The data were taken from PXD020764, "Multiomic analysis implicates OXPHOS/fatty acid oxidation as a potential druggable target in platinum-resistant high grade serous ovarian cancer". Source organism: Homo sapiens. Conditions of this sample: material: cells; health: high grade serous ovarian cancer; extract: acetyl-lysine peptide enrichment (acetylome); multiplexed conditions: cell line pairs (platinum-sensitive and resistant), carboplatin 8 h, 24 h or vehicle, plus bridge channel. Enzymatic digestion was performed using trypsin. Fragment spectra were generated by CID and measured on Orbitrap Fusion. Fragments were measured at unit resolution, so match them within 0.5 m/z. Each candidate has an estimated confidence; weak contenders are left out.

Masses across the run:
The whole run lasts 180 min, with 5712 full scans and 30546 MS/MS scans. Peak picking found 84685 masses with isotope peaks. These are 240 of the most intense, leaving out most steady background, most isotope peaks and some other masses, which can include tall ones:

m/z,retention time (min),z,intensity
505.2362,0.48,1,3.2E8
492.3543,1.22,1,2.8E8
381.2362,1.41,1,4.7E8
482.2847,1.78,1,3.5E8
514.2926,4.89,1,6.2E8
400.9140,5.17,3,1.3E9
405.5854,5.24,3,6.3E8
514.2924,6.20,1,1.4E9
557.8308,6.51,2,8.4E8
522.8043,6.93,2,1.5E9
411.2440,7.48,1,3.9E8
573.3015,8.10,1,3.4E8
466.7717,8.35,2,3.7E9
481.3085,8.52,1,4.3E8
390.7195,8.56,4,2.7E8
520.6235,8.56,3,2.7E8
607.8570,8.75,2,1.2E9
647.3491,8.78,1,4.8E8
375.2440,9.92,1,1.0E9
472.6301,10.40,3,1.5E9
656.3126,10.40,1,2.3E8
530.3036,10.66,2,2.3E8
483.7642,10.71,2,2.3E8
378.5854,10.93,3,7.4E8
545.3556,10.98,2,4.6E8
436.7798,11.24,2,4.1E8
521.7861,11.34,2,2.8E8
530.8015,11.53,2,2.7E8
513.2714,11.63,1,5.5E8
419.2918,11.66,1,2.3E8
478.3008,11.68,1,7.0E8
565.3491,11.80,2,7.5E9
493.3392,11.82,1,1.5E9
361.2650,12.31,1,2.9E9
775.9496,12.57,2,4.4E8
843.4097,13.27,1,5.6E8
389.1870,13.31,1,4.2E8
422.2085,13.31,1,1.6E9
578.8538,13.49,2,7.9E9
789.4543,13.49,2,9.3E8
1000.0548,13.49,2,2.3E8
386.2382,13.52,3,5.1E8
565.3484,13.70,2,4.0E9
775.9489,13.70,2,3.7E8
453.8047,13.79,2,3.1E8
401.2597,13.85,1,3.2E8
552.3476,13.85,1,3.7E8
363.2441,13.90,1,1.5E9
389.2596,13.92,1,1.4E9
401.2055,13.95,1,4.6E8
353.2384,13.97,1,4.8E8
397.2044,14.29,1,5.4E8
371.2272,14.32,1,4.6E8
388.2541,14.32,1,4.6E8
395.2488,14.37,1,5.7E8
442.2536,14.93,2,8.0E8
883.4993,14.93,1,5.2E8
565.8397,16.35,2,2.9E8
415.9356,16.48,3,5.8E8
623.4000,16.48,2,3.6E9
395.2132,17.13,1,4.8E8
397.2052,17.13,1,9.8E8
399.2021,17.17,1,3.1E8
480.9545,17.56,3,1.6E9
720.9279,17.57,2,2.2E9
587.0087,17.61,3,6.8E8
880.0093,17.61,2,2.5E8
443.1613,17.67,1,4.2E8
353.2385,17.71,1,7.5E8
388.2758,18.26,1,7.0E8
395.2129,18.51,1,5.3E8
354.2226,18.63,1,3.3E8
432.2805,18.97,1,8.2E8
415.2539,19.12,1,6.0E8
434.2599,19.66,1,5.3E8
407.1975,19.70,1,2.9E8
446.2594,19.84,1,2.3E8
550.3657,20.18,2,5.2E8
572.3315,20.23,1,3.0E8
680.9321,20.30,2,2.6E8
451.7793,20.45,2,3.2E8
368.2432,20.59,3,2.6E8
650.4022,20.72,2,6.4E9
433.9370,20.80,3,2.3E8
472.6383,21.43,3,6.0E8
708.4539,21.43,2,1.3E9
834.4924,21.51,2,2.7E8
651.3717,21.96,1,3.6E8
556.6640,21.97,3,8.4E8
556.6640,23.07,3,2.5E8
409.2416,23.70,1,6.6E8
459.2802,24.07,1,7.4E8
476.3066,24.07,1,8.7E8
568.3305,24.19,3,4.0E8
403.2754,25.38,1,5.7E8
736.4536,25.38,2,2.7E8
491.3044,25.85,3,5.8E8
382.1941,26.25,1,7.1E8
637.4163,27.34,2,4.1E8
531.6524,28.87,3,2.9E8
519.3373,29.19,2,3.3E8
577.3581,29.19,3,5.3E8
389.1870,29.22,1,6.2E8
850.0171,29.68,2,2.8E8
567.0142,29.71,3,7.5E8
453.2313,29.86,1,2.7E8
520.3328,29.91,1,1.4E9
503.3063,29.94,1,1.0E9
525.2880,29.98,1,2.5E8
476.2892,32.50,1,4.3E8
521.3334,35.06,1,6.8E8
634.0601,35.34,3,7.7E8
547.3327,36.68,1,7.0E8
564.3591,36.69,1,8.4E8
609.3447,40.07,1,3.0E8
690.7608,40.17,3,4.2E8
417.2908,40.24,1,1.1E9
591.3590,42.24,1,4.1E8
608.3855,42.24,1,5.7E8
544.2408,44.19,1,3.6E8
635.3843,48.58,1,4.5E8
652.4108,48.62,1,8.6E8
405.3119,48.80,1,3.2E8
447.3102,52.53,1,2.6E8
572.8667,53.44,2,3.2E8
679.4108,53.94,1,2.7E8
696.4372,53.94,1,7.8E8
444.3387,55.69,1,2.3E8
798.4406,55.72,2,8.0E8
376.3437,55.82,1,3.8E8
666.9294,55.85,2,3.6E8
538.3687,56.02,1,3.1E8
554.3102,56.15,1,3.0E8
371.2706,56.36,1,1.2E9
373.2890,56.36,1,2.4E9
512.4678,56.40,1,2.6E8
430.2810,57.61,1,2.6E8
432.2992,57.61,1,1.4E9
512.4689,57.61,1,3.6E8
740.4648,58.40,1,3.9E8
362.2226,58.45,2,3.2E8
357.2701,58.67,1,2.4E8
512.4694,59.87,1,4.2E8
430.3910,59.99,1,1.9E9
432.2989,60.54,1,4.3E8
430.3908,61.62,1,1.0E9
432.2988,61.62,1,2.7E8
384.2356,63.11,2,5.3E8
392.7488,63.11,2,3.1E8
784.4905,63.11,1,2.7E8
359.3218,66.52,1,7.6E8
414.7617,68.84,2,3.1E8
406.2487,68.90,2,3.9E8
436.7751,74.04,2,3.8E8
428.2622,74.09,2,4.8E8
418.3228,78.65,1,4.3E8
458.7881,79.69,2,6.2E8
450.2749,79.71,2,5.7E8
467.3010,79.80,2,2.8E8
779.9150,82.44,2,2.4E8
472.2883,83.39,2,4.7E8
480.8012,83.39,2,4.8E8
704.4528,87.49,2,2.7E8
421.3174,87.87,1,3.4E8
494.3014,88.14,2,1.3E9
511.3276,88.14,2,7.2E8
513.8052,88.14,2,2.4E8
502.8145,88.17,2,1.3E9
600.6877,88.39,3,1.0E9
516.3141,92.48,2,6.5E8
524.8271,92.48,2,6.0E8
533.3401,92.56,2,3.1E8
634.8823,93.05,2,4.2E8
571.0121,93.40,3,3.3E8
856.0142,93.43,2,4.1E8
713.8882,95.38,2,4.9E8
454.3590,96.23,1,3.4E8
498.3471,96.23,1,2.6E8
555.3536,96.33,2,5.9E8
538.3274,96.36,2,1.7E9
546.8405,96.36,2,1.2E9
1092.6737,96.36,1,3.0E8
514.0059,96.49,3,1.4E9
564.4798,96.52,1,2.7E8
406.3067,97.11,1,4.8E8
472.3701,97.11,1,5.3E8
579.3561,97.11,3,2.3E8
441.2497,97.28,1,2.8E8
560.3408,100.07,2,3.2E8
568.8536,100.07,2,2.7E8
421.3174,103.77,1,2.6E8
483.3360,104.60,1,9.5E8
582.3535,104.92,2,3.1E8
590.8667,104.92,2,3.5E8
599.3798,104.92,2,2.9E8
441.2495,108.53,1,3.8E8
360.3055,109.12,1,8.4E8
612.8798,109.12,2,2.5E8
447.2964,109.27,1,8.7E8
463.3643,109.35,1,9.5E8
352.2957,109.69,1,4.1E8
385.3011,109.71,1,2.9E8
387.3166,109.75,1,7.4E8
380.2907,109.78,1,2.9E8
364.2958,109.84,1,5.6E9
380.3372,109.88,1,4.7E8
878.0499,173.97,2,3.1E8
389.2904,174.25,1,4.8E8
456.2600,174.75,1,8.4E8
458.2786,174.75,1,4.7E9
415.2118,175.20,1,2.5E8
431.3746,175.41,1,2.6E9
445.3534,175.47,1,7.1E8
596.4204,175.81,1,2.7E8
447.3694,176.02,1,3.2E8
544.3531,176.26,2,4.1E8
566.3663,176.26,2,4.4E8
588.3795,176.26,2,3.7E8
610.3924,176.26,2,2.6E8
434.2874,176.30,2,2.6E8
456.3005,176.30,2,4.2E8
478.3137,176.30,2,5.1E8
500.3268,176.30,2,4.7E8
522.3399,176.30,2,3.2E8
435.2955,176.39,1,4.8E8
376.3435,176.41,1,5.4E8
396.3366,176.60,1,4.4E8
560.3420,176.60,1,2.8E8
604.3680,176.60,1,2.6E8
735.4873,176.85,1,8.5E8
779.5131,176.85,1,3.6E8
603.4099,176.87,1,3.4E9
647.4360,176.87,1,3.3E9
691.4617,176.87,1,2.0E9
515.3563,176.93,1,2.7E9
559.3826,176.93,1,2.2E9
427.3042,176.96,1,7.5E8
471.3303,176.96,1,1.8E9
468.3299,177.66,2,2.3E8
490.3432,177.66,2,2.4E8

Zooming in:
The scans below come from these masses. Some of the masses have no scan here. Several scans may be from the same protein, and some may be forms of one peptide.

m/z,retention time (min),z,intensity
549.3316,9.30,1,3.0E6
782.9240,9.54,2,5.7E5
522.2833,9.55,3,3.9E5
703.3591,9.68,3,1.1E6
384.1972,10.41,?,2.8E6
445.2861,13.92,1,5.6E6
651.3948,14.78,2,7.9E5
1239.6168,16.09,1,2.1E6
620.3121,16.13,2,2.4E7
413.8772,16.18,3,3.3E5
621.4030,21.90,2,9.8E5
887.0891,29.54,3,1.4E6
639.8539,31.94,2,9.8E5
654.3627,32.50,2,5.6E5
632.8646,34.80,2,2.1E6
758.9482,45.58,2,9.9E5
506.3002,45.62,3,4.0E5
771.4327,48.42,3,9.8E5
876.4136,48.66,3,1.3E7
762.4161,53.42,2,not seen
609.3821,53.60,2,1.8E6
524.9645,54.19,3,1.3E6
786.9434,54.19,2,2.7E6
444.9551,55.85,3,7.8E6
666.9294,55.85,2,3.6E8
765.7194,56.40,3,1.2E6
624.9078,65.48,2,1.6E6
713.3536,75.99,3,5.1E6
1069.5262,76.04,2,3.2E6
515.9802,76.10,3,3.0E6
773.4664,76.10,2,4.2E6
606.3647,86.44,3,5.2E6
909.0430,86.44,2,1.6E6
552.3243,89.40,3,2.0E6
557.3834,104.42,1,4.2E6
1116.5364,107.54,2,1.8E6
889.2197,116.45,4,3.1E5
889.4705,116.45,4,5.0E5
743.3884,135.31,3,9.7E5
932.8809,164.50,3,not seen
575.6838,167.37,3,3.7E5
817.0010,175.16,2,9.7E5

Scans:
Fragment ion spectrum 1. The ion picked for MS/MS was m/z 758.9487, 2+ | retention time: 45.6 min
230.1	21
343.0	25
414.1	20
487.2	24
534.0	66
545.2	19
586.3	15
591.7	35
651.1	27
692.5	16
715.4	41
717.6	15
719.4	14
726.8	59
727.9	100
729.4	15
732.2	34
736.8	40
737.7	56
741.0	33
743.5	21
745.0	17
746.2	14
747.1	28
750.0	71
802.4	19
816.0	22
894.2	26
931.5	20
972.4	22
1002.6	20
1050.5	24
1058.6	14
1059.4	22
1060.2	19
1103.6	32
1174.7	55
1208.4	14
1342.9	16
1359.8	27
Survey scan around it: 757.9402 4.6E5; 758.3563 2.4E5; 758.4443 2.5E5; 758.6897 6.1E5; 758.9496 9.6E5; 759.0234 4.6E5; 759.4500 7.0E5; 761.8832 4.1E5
Peak labels: 545.2 (y5) | 715.4 (y6) | 931.5 (y8) | 1002.6 (y9) | 1103.6 (y10) | 1174.7 (y11) | 343.0 (b1) | 414.1 (b2) | 586.3 (b4) | 802.4 (b6) | 972.4 (b7) | 1342.9 (b11) | 487.2 (a3) | 750.0 (precursor-H2O++)
Sequence: [TMT6plex]-LATASEK[Acetyl]GTVIR (confidence 0.99)

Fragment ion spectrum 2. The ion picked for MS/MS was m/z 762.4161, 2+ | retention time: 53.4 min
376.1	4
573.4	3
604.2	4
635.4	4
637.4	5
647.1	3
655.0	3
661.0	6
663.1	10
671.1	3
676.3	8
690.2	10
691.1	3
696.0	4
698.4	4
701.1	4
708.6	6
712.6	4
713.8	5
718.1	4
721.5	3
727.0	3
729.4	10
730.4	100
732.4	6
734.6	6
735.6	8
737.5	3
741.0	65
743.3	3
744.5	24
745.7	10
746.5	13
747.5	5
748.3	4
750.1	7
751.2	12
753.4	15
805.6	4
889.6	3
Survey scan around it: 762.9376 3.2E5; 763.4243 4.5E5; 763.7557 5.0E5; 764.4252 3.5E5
Peak labels: 889.6 (y9) | 635.4 (b3) | 805.6 (b5) | 573.4 (y5-H2O) | 730.4 (b4-H2O) | 753.4 (precursor-H2O++)
Sequence: [TMT6plex]-LYEIGAGTSEVR (confidence 0.90)

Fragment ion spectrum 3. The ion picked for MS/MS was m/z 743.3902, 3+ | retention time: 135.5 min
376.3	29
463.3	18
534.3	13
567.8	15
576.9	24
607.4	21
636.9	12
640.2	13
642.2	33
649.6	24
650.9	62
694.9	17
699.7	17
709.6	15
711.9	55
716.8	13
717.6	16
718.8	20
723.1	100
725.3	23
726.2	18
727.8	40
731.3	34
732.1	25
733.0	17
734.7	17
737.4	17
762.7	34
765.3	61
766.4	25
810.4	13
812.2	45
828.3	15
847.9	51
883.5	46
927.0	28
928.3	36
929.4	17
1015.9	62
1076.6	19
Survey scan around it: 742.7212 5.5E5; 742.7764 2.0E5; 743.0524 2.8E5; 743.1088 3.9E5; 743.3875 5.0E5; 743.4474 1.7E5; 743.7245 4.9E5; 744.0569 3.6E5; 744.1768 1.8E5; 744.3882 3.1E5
Peak labels: 765.3 (y5) | 928.3 (y6) | 576.9 (y8++) | 1076.6 (b8) | 607.4 (b9++) | 650.9 (b10++) | 567.8 (y8-H2O++) | 709.6 (b5-H2O) | 737.4 (precursor-H2O+++) | 766.4 (y5 isotope) | 929.4 (y6 isotope)
Sequence: [TMT6plex]-LLVATTFTHSYPFC[Carbamidomethyl]WR (confidence 0.90)

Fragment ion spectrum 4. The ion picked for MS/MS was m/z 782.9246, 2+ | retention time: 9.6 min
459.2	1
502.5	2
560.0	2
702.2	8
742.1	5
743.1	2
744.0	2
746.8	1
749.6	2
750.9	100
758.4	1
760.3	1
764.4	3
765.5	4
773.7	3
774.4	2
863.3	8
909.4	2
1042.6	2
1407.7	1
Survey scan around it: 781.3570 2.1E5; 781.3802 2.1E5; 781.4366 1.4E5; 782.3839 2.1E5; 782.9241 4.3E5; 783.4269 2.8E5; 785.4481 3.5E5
Peak labels: 1042.6 (b6) | 773.7 (precursor-H2O++)
Sequence: [TMT6plex]-QQQEK[Acetyl]EM[Oxidation]K[TMT6plex] (confidence 0.90)

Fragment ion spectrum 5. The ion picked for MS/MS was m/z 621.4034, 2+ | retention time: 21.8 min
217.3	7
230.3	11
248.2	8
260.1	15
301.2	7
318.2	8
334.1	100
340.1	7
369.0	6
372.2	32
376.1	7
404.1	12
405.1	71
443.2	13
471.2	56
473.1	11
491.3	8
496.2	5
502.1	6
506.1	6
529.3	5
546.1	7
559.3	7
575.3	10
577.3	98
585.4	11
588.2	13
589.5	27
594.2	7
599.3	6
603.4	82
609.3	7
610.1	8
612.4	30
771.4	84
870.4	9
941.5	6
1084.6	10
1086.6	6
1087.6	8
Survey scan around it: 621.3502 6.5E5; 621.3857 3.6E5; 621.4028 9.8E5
Peak labels: 376.1 (y1) | 546.1 (y2) | 771.4 (y4) | 870.4 (y5) | 941.5 (y6) | 301.2 (b1) | 372.2 (b2) | 471.2 (b3) | 529.3 (y2-NH3) | 443.2 (a3) | 612.4 (precursor-H2O++)
Sequence: [TMT6plex]-AAVPQK[Acetyl]K[TMT6plex] (confidence 0.98)

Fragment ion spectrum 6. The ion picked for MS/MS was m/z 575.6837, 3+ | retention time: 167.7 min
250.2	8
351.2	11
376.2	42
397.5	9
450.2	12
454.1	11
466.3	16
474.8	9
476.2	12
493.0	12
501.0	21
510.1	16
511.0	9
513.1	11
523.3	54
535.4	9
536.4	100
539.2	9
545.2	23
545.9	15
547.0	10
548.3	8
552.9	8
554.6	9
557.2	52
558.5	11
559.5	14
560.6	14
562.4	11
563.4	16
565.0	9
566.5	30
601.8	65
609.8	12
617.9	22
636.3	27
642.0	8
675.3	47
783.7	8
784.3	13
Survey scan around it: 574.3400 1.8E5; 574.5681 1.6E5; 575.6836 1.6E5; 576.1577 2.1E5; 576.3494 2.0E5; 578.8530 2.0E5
Peak labels: 376.2 (y1) | 523.3 (y2) | 636.3 (y3) | 466.3 (b6++) | 510.1 (b7++) | 601.8 (b9++) | 675.3 (b10++) | 501.0 (b7-H2O++) | 536.4 (b8-H2O++)
Sequence: [TMT6plex]-EFQLLASALFK[TMT6plex] (confidence 0.99)

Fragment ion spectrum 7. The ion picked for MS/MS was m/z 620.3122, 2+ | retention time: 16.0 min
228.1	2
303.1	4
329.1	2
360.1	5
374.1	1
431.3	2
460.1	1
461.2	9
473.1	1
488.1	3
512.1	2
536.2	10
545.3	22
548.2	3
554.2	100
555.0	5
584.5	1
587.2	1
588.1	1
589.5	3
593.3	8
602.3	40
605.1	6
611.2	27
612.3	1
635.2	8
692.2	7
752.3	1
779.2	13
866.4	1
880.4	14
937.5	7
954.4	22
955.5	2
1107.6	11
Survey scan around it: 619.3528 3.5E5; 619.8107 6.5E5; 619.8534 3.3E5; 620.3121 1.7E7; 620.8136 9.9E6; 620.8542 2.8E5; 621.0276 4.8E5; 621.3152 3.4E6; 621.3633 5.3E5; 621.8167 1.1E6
Peak labels: 303.1 (y2) | 360.1 (y3) | 461.2 (y4) | 548.2 (y5) | 605.1 (y6) | 374.1 (b2) | 488.1 (b4) | 635.2 (b5) | 692.2 (b6) | 779.2 (b7) | 880.4 (b8) | 937.5 (b9) | 1107.6 (b10) | 554.2 (b10++) | 545.3 (b10-H2O++) | 611.2 (precursor-H2O++)
Sequence: [TMT6plex]-GSGGFGSTGK[Acetyl]N (confidence 0.99)

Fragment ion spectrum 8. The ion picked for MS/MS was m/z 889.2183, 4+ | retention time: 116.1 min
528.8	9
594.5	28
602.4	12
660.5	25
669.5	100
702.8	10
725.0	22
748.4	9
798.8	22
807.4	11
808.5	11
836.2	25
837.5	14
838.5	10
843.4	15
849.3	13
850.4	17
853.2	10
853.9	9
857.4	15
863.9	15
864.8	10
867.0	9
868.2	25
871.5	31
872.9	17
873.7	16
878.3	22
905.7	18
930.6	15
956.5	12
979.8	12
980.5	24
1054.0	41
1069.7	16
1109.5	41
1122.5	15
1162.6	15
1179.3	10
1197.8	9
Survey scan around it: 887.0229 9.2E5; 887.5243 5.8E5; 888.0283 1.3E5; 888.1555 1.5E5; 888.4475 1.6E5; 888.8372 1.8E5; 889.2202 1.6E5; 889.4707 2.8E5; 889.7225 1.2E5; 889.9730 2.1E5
Peak labels: 669.5 (y9++) | 930.6 (y13++) | 1054.0 (y15++) | 702.8 (y15+++) | 1179.3 (y17++) | 867.0 (y19+++) | 602.4 (b4) | 843.4 (b6) | 956.5 (b7) | 1069.7 (b8) | 1197.8 (b9) | 725.0 (b11++) | 905.7 (b14++) | 1109.5 (b17++) | 1122.5 (y16++ or y7-NH3)
Sequence: [TMT6plex]-SALTIQLIQNHFVDEYDPTIEDSYRK[TMT6plex] (confidence 0.90)

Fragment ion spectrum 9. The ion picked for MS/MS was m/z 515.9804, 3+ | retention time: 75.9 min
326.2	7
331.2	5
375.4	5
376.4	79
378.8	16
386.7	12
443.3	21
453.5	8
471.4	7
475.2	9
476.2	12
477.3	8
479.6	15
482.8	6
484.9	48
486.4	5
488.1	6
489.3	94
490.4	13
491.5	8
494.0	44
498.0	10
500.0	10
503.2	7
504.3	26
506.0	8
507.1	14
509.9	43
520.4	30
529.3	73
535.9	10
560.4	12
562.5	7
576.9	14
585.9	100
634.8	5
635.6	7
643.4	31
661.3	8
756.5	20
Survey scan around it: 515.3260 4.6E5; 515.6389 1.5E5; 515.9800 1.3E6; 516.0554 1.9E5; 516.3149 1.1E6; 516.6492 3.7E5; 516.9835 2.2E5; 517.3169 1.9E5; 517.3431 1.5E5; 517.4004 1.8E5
Peak labels: 376.4 (y1) | 489.3 (y2) | 560.4 (y3) | 331.2 (y4++) | 643.4 (b4) | 756.5 (b5) | 378.8 (b5++) | 494.0 (b7++) | 585.9 (b9++) | 471.4 (y2-H2O) | 484.9 (b7-H2O++) | 520.4 (b8-H2O++) | 576.9 (b9-H2O++) | 443.3 (b6++ or y6-H2O++) | 529.3 (b3 or b8++) | 490.4 (y2 isotope)
Sequence: [TMT6plex]-DALNIETAIK[TMT6plex] (confidence 0.99)

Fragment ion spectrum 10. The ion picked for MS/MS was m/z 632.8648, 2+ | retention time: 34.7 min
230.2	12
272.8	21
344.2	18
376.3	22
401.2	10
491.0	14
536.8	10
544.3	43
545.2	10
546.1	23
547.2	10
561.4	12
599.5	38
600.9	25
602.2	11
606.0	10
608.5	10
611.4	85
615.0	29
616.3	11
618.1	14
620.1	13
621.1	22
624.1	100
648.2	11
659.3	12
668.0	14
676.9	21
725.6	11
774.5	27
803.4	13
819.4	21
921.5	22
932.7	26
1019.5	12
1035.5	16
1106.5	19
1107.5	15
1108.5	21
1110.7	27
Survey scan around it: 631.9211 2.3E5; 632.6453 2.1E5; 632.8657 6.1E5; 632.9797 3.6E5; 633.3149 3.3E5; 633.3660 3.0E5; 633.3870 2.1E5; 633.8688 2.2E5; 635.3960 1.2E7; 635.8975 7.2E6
Peak labels: 616.3 (y5) | 774.5 (y7) | 921.5 (y8) | 344.2 (b1) | 819.4 (b5) | 932.7 (b6) | 1019.5 (b7) | 624.1 (precursor-H2O++)
Sequence: [TMT6plex]-NFGTK[Acetyl]ISAR (confidence 0.99)

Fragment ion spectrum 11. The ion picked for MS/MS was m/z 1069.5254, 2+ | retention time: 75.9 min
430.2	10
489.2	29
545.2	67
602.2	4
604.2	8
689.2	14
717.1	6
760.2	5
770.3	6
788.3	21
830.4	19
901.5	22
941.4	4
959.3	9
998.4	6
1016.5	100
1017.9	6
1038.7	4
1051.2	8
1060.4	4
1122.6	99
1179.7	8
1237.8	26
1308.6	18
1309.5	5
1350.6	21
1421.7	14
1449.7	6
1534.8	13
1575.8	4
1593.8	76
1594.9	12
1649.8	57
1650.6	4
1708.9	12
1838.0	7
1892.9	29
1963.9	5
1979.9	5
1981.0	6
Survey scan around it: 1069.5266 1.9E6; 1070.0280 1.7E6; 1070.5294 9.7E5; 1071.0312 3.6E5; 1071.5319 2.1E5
Peak labels: 489.2 (y4) | 604.2 (y5) | 830.4 (y7) | 959.3 (y8) | 1122.6 (y9) | 1237.8 (y10) | 1350.6 (y11) | 1449.7 (y12) | 1593.8 (y14) | 1708.9 (y15) | 1838.0 (y16) | 430.2 (b2) | 545.2 (b3) | 602.2 (b4) | 689.2 (b5) | 788.3 (b6) | 901.5 (b7) | 1016.5 (b8) | 1179.7 (b9) | 1308.6 (b10) | 1421.7 (b11) | 1534.8 (b12) | 1649.8 (b13) | 1892.9 (b15) | 1963.9 (b16) | 941.4 (y8-H2O) | 1575.8 (y14-H2O) | 770.3 (b6-H2O) | 998.4 (b8-H2O) | 1060.4 (precursor-H2O++) | 1309.5 (b10 isotope) | 1594.9 (y14 isotope) | 1650.6 (b13 isotope)
Sequence: [TMT6plex]-AEDGSVIDYELIDQDAR (confidence 0.99)

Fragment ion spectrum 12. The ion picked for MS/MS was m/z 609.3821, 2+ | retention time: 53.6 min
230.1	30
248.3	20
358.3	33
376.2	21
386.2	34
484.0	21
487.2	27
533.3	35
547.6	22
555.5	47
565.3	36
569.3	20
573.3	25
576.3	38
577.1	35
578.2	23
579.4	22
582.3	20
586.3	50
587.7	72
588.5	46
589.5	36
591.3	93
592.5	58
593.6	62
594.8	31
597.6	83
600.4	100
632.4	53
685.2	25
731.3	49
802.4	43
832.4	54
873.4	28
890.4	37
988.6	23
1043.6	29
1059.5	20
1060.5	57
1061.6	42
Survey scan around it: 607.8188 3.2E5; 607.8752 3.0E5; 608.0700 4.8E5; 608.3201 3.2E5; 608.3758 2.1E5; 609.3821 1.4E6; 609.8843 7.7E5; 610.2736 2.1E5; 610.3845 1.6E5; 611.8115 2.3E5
Peak labels: 487.2 (y4) | 586.3 (y5) | 685.2 (y6) | 832.4 (y7) | 386.2 (b2) | 533.3 (b3) | 632.4 (b4) | 731.3 (b5) | 802.4 (b6) | 873.4 (b7) | 1043.6 (b8) | 569.3 (y5-NH3) | 358.3 (a2) | 600.4 (precursor-H2O++)
Sequence: [TMT6plex]-GVFVVAAK[Acetyl]R (confidence 0.99)

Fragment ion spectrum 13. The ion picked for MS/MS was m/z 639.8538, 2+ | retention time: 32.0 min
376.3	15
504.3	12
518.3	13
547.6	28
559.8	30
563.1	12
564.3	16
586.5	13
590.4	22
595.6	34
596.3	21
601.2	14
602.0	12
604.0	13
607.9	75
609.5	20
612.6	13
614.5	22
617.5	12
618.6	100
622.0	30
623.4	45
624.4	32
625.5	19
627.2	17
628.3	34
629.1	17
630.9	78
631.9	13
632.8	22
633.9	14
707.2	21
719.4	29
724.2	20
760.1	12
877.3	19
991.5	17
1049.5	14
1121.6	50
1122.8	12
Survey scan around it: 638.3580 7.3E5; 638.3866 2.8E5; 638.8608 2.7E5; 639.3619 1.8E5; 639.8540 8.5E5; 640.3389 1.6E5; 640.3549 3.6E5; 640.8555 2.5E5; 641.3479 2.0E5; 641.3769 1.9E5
Peak labels: 719.4 (y5) | 707.2 (b4) | 877.3 (b5) | 991.5 (b6) | 630.9 (precursor-H2O++)
Sequence: [TMT6plex]-SNEFK[Acetyl]NLR (confidence 0.40)

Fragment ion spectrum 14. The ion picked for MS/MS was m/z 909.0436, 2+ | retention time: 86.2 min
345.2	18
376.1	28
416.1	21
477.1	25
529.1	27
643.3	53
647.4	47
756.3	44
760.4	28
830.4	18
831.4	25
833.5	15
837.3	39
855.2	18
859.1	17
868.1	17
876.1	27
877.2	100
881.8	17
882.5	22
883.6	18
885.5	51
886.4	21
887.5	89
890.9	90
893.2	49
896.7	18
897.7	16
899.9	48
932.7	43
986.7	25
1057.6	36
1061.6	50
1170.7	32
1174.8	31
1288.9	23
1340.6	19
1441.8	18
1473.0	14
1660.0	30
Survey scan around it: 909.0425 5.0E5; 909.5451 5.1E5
Relative to scan 9, the neutral mass is about 271.15 Da heavier. The peaks in common include that scan's b4, b5 and y1. Moved by the same mass: scan 9's y2 to 760.4 (y4 here), y3 to 831.4 (y5 here).
Peak labels: 376.1 (y1) | 477.1 (y2) | 647.4 (y3) | 760.4 (y4) | 831.4 (y5) | 932.7 (y6) | 1061.6 (y7) | 1174.8 (y8) | 1288.9 (y9) | 1473.0 (y11) | 345.2 (b1) | 416.1 (b2) | 529.1 (b3) | 643.3 (b4) | 756.3 (b5) | 885.5 (b6) | 986.7 (b7) | 1057.6 (b8) | 1170.7 (b9) | 1340.6 (b10) | 1441.8 (b11) | 899.9 (precursor-H2O++) | 886.4 (b6 isotope)
Sequence: [TMT6plex]-DALNIETAIK[Acetyl]TK[TMT6plex] (confidence 0.99)

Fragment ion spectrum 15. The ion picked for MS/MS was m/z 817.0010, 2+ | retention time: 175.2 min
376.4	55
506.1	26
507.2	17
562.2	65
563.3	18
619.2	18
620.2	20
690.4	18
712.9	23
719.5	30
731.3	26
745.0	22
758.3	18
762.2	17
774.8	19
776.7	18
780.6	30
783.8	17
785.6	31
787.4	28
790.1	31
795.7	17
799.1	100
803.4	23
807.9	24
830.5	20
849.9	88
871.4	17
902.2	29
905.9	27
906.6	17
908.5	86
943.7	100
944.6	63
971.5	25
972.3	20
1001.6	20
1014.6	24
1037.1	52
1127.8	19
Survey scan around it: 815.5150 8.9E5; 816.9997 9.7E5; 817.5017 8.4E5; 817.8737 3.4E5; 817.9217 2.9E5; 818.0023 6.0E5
Peak labels: 731.3 (y7) | 830.5 (y8) | 943.7 (y9) | 1014.6 (y10) | 1127.8 (y11) | 506.1 (b2) | 619.2 (b3) | 690.4 (b4) | 803.4 (b5) | 1001.6 (b7) | 807.9 (precursor-H2O++) | 944.6 (y9 isotope)
Sequence: [TMT6plex]-YLIALVVGALESR (confidence 0.98)

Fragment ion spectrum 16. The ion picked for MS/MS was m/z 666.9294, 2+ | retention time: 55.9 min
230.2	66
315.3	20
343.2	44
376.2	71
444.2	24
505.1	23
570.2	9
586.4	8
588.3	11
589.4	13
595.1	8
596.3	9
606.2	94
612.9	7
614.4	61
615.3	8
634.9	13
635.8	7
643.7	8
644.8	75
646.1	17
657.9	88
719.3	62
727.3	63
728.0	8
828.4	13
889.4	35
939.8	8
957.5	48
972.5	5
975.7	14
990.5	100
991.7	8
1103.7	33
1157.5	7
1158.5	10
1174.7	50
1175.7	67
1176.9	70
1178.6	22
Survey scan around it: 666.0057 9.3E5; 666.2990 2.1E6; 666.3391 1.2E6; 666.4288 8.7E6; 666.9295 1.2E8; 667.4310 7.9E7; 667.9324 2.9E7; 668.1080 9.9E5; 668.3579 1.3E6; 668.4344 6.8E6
Peak labels: 376.2 (y1) | 505.1 (y2) | 606.2 (y3) | 719.3 (y4) | 889.4 (y5) | 990.5 (y6) | 343.2 (b1) | 444.2 (b2) | 614.4 (b3) | 727.3 (b4) | 828.4 (b5) | 957.5 (b6) | 588.3 (y3-H2O) | 972.5 (y6-H2O) | 596.3 (b3-H2O) | 315.3 (a1) | 586.4 (a3) | 657.9 (precursor-H2O++) | 615.3 (b3 isotope) | 991.7 (y6 isotope)
Sequence: [TMT6plex]-LTK[Acetyl]LTEK[TMT6plex] (confidence 0.99)

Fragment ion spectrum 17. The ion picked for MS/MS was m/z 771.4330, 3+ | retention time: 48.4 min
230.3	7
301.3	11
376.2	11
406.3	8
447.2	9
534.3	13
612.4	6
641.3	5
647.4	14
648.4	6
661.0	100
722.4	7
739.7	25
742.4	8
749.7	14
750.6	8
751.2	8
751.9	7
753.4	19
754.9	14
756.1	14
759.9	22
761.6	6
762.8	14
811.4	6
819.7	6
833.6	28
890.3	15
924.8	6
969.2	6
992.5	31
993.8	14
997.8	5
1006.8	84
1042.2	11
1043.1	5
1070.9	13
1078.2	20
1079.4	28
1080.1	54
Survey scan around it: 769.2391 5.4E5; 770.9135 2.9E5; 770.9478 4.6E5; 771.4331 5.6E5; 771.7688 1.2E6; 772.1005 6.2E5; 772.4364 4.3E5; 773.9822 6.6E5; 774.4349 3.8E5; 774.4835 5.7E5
Peak labels: 376.2 (y1) | 447.2 (y2) | 534.3 (y3) | 647.4 (y4) | 992.5 (y7) | 751.2 (y12++) | 1006.8 (y16++) | 301.3 (b1) | 811.4 (b5) | 406.3 (b5++) | 661.0 (b10++) | 833.6 (b13++) | 890.3 (b14++) | 969.2 (b16++) | 742.4 (y12-H2O++) | 759.9 (b12-H2O++) | 648.4 (y4 isotope)
Sequence: [TMT6plex]-APSK[Acetyl]RPPISDSEELSAK[TMT6plex] (confidence 0.90)

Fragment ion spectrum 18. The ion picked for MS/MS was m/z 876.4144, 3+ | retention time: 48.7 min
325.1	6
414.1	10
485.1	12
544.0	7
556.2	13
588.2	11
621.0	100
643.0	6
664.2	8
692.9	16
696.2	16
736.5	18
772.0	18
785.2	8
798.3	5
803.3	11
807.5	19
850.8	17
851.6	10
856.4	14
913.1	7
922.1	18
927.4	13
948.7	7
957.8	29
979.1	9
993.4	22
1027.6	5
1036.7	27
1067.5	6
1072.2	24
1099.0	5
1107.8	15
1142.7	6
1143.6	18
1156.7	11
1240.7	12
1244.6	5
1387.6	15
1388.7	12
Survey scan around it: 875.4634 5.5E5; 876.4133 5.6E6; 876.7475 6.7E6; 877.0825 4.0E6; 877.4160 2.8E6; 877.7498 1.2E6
Peak labels: 588.2 (y5) | 803.3 (y8) | 544.0 (y11++) | 1240.7 (y13) | 621.0 (y13++) | 664.2 (y14++) | 692.9 (y15++) | 736.5 (y16++) | 772.0 (y17++) | 807.5 (y18++) | 850.8 (y19++) | 922.1 (y21++) | 957.8 (y22++) | 993.4 (y23++) | 1036.7 (y24++) | 1072.2 (y25++) | 1107.8 (y26++) | 414.1 (b5) | 485.1 (b6) | 556.2 (b7) | 785.2 (b10) | 856.4 (b11) | 927.4 (b12) | 1387.6 (b18) | 798.3 (y18-H2O++) | 1027.6 (y24-H2O++) | 325.1 (b4-H2O) | 696.2 (b9-H2O) | 1067.5 (b14-H2O) | 1388.7 (b18 isotope)
Sequence: [Acetyl]-AASAAAASAAAASAASGSPGPGEGSAGGEK[Acetyl]R (confidence 0.99)

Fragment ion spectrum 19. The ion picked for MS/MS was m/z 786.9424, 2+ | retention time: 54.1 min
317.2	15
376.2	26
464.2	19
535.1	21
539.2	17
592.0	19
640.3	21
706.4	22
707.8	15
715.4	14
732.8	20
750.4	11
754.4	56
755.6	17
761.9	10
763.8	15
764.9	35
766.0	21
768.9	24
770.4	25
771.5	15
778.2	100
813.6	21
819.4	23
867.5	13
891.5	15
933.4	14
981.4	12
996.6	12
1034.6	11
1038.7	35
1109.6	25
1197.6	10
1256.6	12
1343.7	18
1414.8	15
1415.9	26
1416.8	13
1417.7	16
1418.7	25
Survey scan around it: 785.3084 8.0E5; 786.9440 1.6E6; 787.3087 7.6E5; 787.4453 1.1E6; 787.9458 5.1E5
Peak labels: 376.2 (y1) | 539.2 (y2) | 640.3 (y3) | 754.4 (y4) | 867.5 (y5) | 981.4 (y6) | 1038.7 (y7) | 1109.6 (y8) | 1256.6 (y9) | 317.2 (b1) | 464.2 (b2) | 535.1 (b3) | 706.4 (b5) | 819.4 (b6) | 933.4 (b7) | 1034.6 (b8) | 1197.6 (b9) | 778.2 (precursor-H2O++) | 755.6 (y4 isotope)
Sequence: [TMT6plex]-SFAGNLNTYK[TMT6plex] (confidence 0.99)

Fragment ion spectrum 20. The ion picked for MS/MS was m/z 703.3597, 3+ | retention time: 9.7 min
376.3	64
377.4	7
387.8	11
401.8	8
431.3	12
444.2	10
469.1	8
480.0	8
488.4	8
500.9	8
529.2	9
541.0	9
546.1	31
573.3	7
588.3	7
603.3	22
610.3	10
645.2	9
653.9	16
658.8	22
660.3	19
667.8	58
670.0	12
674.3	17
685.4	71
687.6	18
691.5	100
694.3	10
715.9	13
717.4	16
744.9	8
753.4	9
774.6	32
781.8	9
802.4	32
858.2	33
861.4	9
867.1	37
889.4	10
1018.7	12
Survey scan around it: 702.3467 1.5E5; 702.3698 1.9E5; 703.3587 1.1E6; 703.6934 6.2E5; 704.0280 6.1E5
Peak labels: 376.3 (y1) | 603.3 (y3) | 660.3 (y4) | 717.4 (y5) | 774.6 (y6) | 387.8 (y6++) | 861.4 (y7) | 431.3 (y7++) | 488.4 (y8++) | 610.3 (y10++) | 653.9 (y11++) | 674.3 (b5) | 802.4 (b7) | 889.4 (b8) | 667.8 (b12++) | 753.4 (b15++) | 867.1 (b17++) | 500.9 (b9-H2O++) | 658.8 (b12-H2O++) | 715.9 (b14-H2O++) | 529.2 (y2-NH3 or b4-NH3) | 781.8 (y14++ or b16++) | 377.4 (y1 isotope)
Sequence: [TMT6plex]-ASGTQGASEDNSGGGGK[Acetyl]K[TMT6plex] (confidence 0.99)

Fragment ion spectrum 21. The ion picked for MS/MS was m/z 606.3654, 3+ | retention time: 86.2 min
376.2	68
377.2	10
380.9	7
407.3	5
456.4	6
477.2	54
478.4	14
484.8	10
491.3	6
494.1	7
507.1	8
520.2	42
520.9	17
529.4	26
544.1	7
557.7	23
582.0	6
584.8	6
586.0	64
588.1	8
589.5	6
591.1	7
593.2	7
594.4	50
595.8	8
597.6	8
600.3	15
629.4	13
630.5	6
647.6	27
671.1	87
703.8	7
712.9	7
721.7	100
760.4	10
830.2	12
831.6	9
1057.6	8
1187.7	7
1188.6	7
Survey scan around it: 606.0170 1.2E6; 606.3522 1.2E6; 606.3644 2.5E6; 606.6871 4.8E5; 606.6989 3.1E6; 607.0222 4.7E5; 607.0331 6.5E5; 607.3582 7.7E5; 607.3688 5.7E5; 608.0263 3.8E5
Same neutral mass as scan 14, in a different charge state and at about the same time. Shared peaks include scan 14's b8, y1, y2, y3, y4 and y5.
Peak labels: 376.2 (y1) | 477.2 (y2) | 647.6 (y3) | 760.4 (y4) | 380.9 (y4++) | 831.6 (y5) | 588.1 (y8++) | 494.1 (b7++) | 1057.6 (b8) | 586.0 (b9++) | 671.1 (b10++) | 721.7 (b11++) | 629.4 (y3-H2O) | 484.8 (b7-H2O++) | 520.2 (b8-H2O++) | 529.4 (b3 or b8++) | 600.3 (precursor-H2O+++) | 377.2 (y1 isotope) | 478.4 (y2 isotope)
Sequence: [TMT6plex]-DALNIETAIK[Acetyl]TK[TMT6plex] (confidence 0.99)

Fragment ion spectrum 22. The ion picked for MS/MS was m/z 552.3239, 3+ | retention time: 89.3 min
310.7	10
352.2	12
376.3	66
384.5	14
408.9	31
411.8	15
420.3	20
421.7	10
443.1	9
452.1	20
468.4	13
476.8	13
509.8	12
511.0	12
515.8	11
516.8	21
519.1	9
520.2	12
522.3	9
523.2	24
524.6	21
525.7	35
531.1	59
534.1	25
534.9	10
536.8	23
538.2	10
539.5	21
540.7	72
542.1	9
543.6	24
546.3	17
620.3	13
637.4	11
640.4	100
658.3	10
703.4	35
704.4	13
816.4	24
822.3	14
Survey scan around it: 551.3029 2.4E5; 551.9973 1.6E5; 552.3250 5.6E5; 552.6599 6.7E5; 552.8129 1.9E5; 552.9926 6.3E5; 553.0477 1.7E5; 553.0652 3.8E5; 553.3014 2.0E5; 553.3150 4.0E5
Peak labels: 376.3 (y1) | 523.2 (y2) | 637.4 (y3) | 420.3 (y5++) | 476.8 (y6++) | 703.4 (b4) | 352.2 (b4++) | 816.4 (b5) | 408.9 (b5++) | 452.1 (b6++) | 509.8 (b7++) | 640.4 (b9++) | 704.4 (b4 isotope)
Sequence: [TMT6plex]-K[Acetyl]FGVLSDNFK[TMT6plex] (confidence 0.99)

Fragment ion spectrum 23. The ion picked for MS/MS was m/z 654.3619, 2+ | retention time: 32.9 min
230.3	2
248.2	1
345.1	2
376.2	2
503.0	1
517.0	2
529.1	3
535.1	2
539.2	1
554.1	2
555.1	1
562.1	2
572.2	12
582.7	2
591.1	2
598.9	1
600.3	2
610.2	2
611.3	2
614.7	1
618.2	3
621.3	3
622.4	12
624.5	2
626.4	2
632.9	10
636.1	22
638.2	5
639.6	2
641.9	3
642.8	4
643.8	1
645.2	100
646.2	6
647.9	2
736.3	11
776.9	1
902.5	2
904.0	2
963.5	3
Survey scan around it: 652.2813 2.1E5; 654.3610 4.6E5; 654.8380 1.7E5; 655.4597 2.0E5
Peak labels: 572.2 (y5) | 621.3 (b3) | 736.3 (b4) | 645.2 (precursor-H2O++)
Sequence: [TMT6plex]-DLYDAGVK[Acetyl]R (confidence 0.95)

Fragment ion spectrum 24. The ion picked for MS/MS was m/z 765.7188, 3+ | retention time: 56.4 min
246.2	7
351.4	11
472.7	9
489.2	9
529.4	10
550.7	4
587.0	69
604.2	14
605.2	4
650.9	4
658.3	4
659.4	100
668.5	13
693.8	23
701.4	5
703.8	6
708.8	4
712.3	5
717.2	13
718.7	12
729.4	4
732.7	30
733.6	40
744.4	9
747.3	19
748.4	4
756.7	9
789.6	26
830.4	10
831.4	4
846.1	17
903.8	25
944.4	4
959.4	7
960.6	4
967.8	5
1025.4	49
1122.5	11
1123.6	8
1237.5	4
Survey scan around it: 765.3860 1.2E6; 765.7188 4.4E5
Peak labels: 246.2 (y2) | 489.2 (y4) | 604.2 (y5) | 717.2 (y6) | 830.4 (y7) | 959.4 (y8) | 1122.5 (y9) | 1237.5 (y10) | 701.4 (b4) | 351.4 (b4++) | 944.4 (b7) | 472.7 (b7++) | 529.4 (b8++) | 587.0 (b9++) | 668.5 (b10++) | 732.7 (b11++) | 789.6 (b12++) | 903.8 (b14++) | 967.8 (b15++) | 1025.4 (b16++) | 659.4 (b10-H2O++) | 846.1 (b13++ or y15-H2O++) | 605.2 (y5 isotope) | 831.4 (y7 isotope) | 1123.6 (y9 isotope)
Sequence: [TMT6plex]-RAEDGSVIDYELIDQDAR isolated at M+1 (confidence 0.90)

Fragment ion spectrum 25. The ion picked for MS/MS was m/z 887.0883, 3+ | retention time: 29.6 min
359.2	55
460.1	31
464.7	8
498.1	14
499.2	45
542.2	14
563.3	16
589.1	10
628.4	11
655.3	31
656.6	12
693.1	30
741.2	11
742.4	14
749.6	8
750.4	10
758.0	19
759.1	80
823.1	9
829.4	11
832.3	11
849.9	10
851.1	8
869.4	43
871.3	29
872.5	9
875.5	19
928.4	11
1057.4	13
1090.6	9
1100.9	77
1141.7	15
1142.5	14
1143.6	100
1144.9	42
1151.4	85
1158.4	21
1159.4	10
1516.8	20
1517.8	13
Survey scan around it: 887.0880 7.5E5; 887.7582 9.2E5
Peak labels: 359.2 (y3) | 460.1 (y4) | 589.1 (y5) | 832.3 (y7) | 1090.6 (y9) | 759.1 (y13++) | 823.1 (y14++) | 542.2 (b3) | 655.3 (b4) | 742.4 (b5) | 871.3 (b6) | 928.4 (b7) | 464.7 (b7++) | 1143.6 (b9) | 656.6 (b11++) | 849.9 (b14++) | 1100.9 (b18++) | 1151.4 (b19++) | 872.5 (b6 isotope)
Sequence: [TMT6plex]-AAK[Acetyl]LSEGSQPAEEEEDQETPSR (confidence 0.99)

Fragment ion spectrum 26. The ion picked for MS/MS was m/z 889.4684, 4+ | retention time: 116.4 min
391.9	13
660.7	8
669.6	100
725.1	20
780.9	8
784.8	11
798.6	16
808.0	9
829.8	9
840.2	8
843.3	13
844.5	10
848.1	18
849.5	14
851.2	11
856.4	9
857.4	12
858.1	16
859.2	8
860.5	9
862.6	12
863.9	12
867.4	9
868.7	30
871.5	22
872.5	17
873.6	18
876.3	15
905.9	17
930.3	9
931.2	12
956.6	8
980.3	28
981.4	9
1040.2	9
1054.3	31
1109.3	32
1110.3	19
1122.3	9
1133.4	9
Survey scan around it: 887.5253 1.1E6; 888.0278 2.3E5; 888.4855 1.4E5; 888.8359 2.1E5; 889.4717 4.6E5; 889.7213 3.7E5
Peak labels: 391.9 (y4++) | 669.6 (y9++) | 930.3 (y13++) | 980.3 (y14++) | 1122.3 (y16++) | 843.3 (b6) | 956.6 (b7) | 725.1 (b11++) | 798.6 (b12++) | 848.1 (b13++) | 905.9 (b14++) | 1109.3 (b17++) | 660.7 (y9-H2O++)
Sequence: [TMT6plex]-SALTIQLIQNHFVDEYDPTIEDSYRK[TMT6plex] isolated at M+1 (confidence 0.65) or [TMT6plex]-SALTIQLIQN[Deamidated]HFVDEYDPTIEDSYRK[TMT6plex] (confidence 0.10) or [TMT6plex]-SALTIQLIQ[Deamidated]NHFVDEYDPTIEDSYRK[TMT6plex] (confidence 0.05)

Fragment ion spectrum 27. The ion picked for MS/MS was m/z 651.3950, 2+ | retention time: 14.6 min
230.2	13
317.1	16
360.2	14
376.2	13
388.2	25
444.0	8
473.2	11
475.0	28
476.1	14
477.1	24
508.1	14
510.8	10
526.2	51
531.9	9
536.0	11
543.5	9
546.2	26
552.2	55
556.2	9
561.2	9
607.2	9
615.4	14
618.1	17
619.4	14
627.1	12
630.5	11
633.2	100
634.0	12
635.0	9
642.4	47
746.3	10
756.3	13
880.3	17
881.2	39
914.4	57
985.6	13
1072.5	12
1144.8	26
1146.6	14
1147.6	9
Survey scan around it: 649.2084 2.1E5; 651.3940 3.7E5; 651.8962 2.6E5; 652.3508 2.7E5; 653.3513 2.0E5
Peak labels: 376.2 (y1) | 746.3 (y4) | 914.4 (y6) | 985.6 (y7) | 317.1 (b1) | 388.2 (b2) | 556.2 (b4) | 756.3 (b6) | 360.2 (a2) | 642.4 (precursor-H2O++)
Sequence: [TMT6plex]-SAPAAEK[Acetyl]K[TMT6plex] (confidence 0.99)

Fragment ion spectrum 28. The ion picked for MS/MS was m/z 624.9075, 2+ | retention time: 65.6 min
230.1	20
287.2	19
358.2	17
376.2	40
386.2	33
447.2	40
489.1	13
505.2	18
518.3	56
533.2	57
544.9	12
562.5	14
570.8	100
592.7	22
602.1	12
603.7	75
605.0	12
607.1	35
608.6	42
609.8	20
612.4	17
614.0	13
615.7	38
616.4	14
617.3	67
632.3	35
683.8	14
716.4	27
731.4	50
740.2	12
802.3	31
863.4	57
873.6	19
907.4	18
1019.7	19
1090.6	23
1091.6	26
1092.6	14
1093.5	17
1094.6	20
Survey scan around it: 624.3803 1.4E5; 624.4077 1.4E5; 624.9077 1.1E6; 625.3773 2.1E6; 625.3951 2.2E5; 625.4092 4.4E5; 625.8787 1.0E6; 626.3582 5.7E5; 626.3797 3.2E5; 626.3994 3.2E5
Relative to scan 12, the neutral mass is about 31.05 Da heavier. Shared peaks include scan 12's b2, b3, b4, b5, b6 and b7. Moved by the same mass: that scan's y4 to 518.3 (y3 here), y5 to 617.3 (y4 here), y6 to 716.4 (y5 here), y7 to 863.4 (y6 here).
Peak labels: 376.2 (y1) | 447.2 (y2) | 518.3 (y3) | 617.3 (y4) | 716.4 (y5) | 863.4 (y6) | 287.2 (b1) | 386.2 (b2) | 533.2 (b3) | 632.3 (b4) | 731.4 (b5) | 802.3 (b6) | 873.6 (b7) | 505.2 (a3) | 358.2 (a2 or y1-H2O) | 615.7 (precursor-H2O++)
Sequence: [TMT6plex]-GVFVVAAK[TMT6plex] (confidence 0.99)

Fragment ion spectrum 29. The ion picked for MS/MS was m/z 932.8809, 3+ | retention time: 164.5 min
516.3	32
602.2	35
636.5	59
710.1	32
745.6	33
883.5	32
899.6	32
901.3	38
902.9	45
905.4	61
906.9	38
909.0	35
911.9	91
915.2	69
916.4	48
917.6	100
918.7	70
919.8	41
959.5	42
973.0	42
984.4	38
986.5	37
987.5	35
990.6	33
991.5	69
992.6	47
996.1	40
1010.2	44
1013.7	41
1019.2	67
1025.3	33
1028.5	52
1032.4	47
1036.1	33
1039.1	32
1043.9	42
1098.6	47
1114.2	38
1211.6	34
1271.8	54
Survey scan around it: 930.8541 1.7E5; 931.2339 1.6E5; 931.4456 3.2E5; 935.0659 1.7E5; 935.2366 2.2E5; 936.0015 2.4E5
Peak labels: 602.2 (y3) | 959.5 (y4) | 1271.8 (y7) | 883.5 (y11++) | 1025.3 (y14++) | 1211.6 (b19++) | 1098.6 (y15++ or b17++)
Sequence: [TMT6plex]-IGSGGFGLIYLAFPTNK[TMT6plex]PEK[TMT6plex] (confidence 0.90)

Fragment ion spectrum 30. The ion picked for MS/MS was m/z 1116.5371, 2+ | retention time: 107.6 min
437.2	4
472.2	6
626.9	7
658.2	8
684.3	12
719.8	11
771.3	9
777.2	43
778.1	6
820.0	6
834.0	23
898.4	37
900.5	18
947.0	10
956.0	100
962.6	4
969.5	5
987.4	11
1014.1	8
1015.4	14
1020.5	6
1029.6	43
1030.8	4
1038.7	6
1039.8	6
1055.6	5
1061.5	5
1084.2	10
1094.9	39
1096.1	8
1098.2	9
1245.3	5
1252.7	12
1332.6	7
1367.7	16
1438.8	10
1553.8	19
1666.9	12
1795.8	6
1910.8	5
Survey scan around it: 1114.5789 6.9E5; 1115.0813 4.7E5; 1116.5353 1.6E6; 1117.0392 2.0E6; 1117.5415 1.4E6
Peak labels: none
Sequence: unknown

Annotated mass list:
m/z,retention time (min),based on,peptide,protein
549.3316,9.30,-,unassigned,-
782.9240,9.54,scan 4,[TMT6plex]-QQQEK[Acetyl]EM[Oxidation]K[TMT6plex],ACIN1
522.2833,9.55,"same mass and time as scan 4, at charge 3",[TMT6plex]-QQQEK[Acetyl]EM[Oxidation]K[TMT6plex],ACIN1
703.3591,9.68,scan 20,[TMT6plex]-ASGTQGASEDNSGGGGK[Acetyl]K[TMT6plex],RAI1
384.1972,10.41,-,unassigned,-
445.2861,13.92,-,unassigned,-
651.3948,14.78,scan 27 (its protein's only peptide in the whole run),[TMT6plex]-SAPAAEK[Acetyl]K[TMT6plex],GATAD1 (rests on one peptide)
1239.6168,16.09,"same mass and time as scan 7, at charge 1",[TMT6plex]-GSGGFGSTGK[Acetyl]N,DUT
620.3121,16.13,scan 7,[TMT6plex]-GSGGFGSTGK[Acetyl]N,DUT
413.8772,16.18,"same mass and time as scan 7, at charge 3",[TMT6plex]-GSGGFGSTGK[Acetyl]N,DUT
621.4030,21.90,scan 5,[TMT6plex]-AAVPQK[Acetyl]K[TMT6plex],RAI1
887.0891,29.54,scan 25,[TMT6plex]-AAK[Acetyl]LSEGSQPAEEEEDQETPSR,ACIN1
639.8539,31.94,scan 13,[TMT6plex]-SNEFK[Acetyl]NLR (only a guess),"IVD, if the peptide is right"
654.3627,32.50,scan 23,[TMT6plex]-DLYDAGVK[Acetyl]R,ANXA2 (or a close relative)
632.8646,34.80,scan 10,[TMT6plex]-NFGTK[Acetyl]ISAR,PFKP
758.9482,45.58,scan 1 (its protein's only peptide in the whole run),[TMT6plex]-LATASEK[Acetyl]GTVIR,WIPI2 (rests on one peptide)
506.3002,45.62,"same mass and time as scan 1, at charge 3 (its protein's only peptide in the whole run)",[TMT6plex]-LATASEK[Acetyl]GTVIR,WIPI2 (rests on one peptide)
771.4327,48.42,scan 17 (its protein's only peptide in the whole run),[TMT6plex]-APSK[Acetyl]RPPISDSEELSAK[TMT6plex],MLLT3 (rests on one peptide)
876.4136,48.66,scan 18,[Acetyl]-AASAAAASAAAASAASGSPGPGEGSAGGEK[Acetyl]R,TRIM28
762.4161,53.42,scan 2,[TMT6plex]-LYEIGAGTSEVR,IVD
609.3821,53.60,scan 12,[TMT6plex]-GVFVVAAK[Acetyl]R,ACAA2
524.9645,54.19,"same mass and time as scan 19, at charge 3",[TMT6plex]-SFAGNLNTYK[TMT6plex],PFKP
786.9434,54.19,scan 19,[TMT6plex]-SFAGNLNTYK[TMT6plex],PFKP
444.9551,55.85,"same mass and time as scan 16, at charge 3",[TMT6plex]-LTK[Acetyl]LTEK[TMT6plex],AHCY
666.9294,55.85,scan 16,[TMT6plex]-LTK[Acetyl]LTEK[TMT6plex],AHCY
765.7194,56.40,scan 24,[TMT6plex]-RAEDGSVIDYELIDQDAR isolated at M+1,ANXA2
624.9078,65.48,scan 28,[TMT6plex]-GVFVVAAK[TMT6plex],ACAA2
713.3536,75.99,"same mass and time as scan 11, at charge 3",[TMT6plex]-AEDGSVIDYELIDQDAR,ANXA2
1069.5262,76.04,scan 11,[TMT6plex]-AEDGSVIDYELIDQDAR,ANXA2
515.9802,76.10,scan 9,[TMT6plex]-DALNIETAIK[TMT6plex],ANXA2 (or a close relative)
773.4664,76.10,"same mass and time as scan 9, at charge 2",[TMT6plex]-DALNIETAIK[TMT6plex],ANXA2 (or a close relative)
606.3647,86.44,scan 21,[TMT6plex]-DALNIETAIK[Acetyl]TK[TMT6plex],ANXA2 (or a close relative)
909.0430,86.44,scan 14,[TMT6plex]-DALNIETAIK[Acetyl]TK[TMT6plex],ANXA2 (or a close relative)
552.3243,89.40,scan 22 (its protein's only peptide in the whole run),[TMT6plex]-K[Acetyl]FGVLSDNFK[TMT6plex],PPAT (rests on one peptide)
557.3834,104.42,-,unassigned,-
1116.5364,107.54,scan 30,unassigned,-
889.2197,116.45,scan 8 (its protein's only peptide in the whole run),[TMT6plex]-SALTIQLIQNHFVDEYDPTIEDSYRK[TMT6plex],HRAS (or a close relative) (rests on one peptide)
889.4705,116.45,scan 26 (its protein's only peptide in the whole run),[TMT6plex]-SALTIQLIQNHFVDEYDPTIEDSYRK[TMT6plex] isolated at M+1 (uncertain),"HRAS (or a close relative), if the peptide is right (rests on one peptide)"
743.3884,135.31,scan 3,[TMT6plex]-LLVATTFTHSYPFC[Carbamidomethyl]WR,IARS1
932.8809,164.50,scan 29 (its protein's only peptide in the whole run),[TMT6plex]-IGSGGFGLIYLAFPTNK[TMT6plex]PEK[TMT6plex],VRK2 (rests on one peptide)
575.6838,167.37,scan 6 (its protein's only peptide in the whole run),[TMT6plex]-EFQLLASALFK[TMT6plex],MKLN1 (rests on one peptide)
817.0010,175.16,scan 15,[TMT6plex]-YLIALVVGALESR,LTA4H

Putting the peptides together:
- Scans 4 and 25: 2 peptides of Apoptotic chromatin condensation inducer in the nucleus (ACIN1, Q9UKV3). These scans cover residues 236-257 and 355-362 of its 1341 residues.
- Scans 5 and 20: 2 peptides of Retinoic acid-induced protein 1 (RAI1, Q7Z5J4). These scans cover residues 457-463 and 1481-1498 of its 1906 residues.
- Scans 9, 11, 14, 21, 23 and 24: 5 peptides of Annexin A2 (ANXA2, P07355). These scans cover residues 38-49 and 179-205 of its 339 residues. 3 of the peptides could also come from a close relative.
- Scans 10 and 19: 2 peptides of ATP-dependent 6-phosphofructokinase, platelet type (PFKP, Q01813). These scans cover residues 386-395 and 684-692 of its 784 residues.
- Scans 12 and 28: 2 peptides of 3-ketoacyl-CoA thiolase, mitochondrial (ACAA2, P42765). These scans cover residues 6-14 of its 397 residues.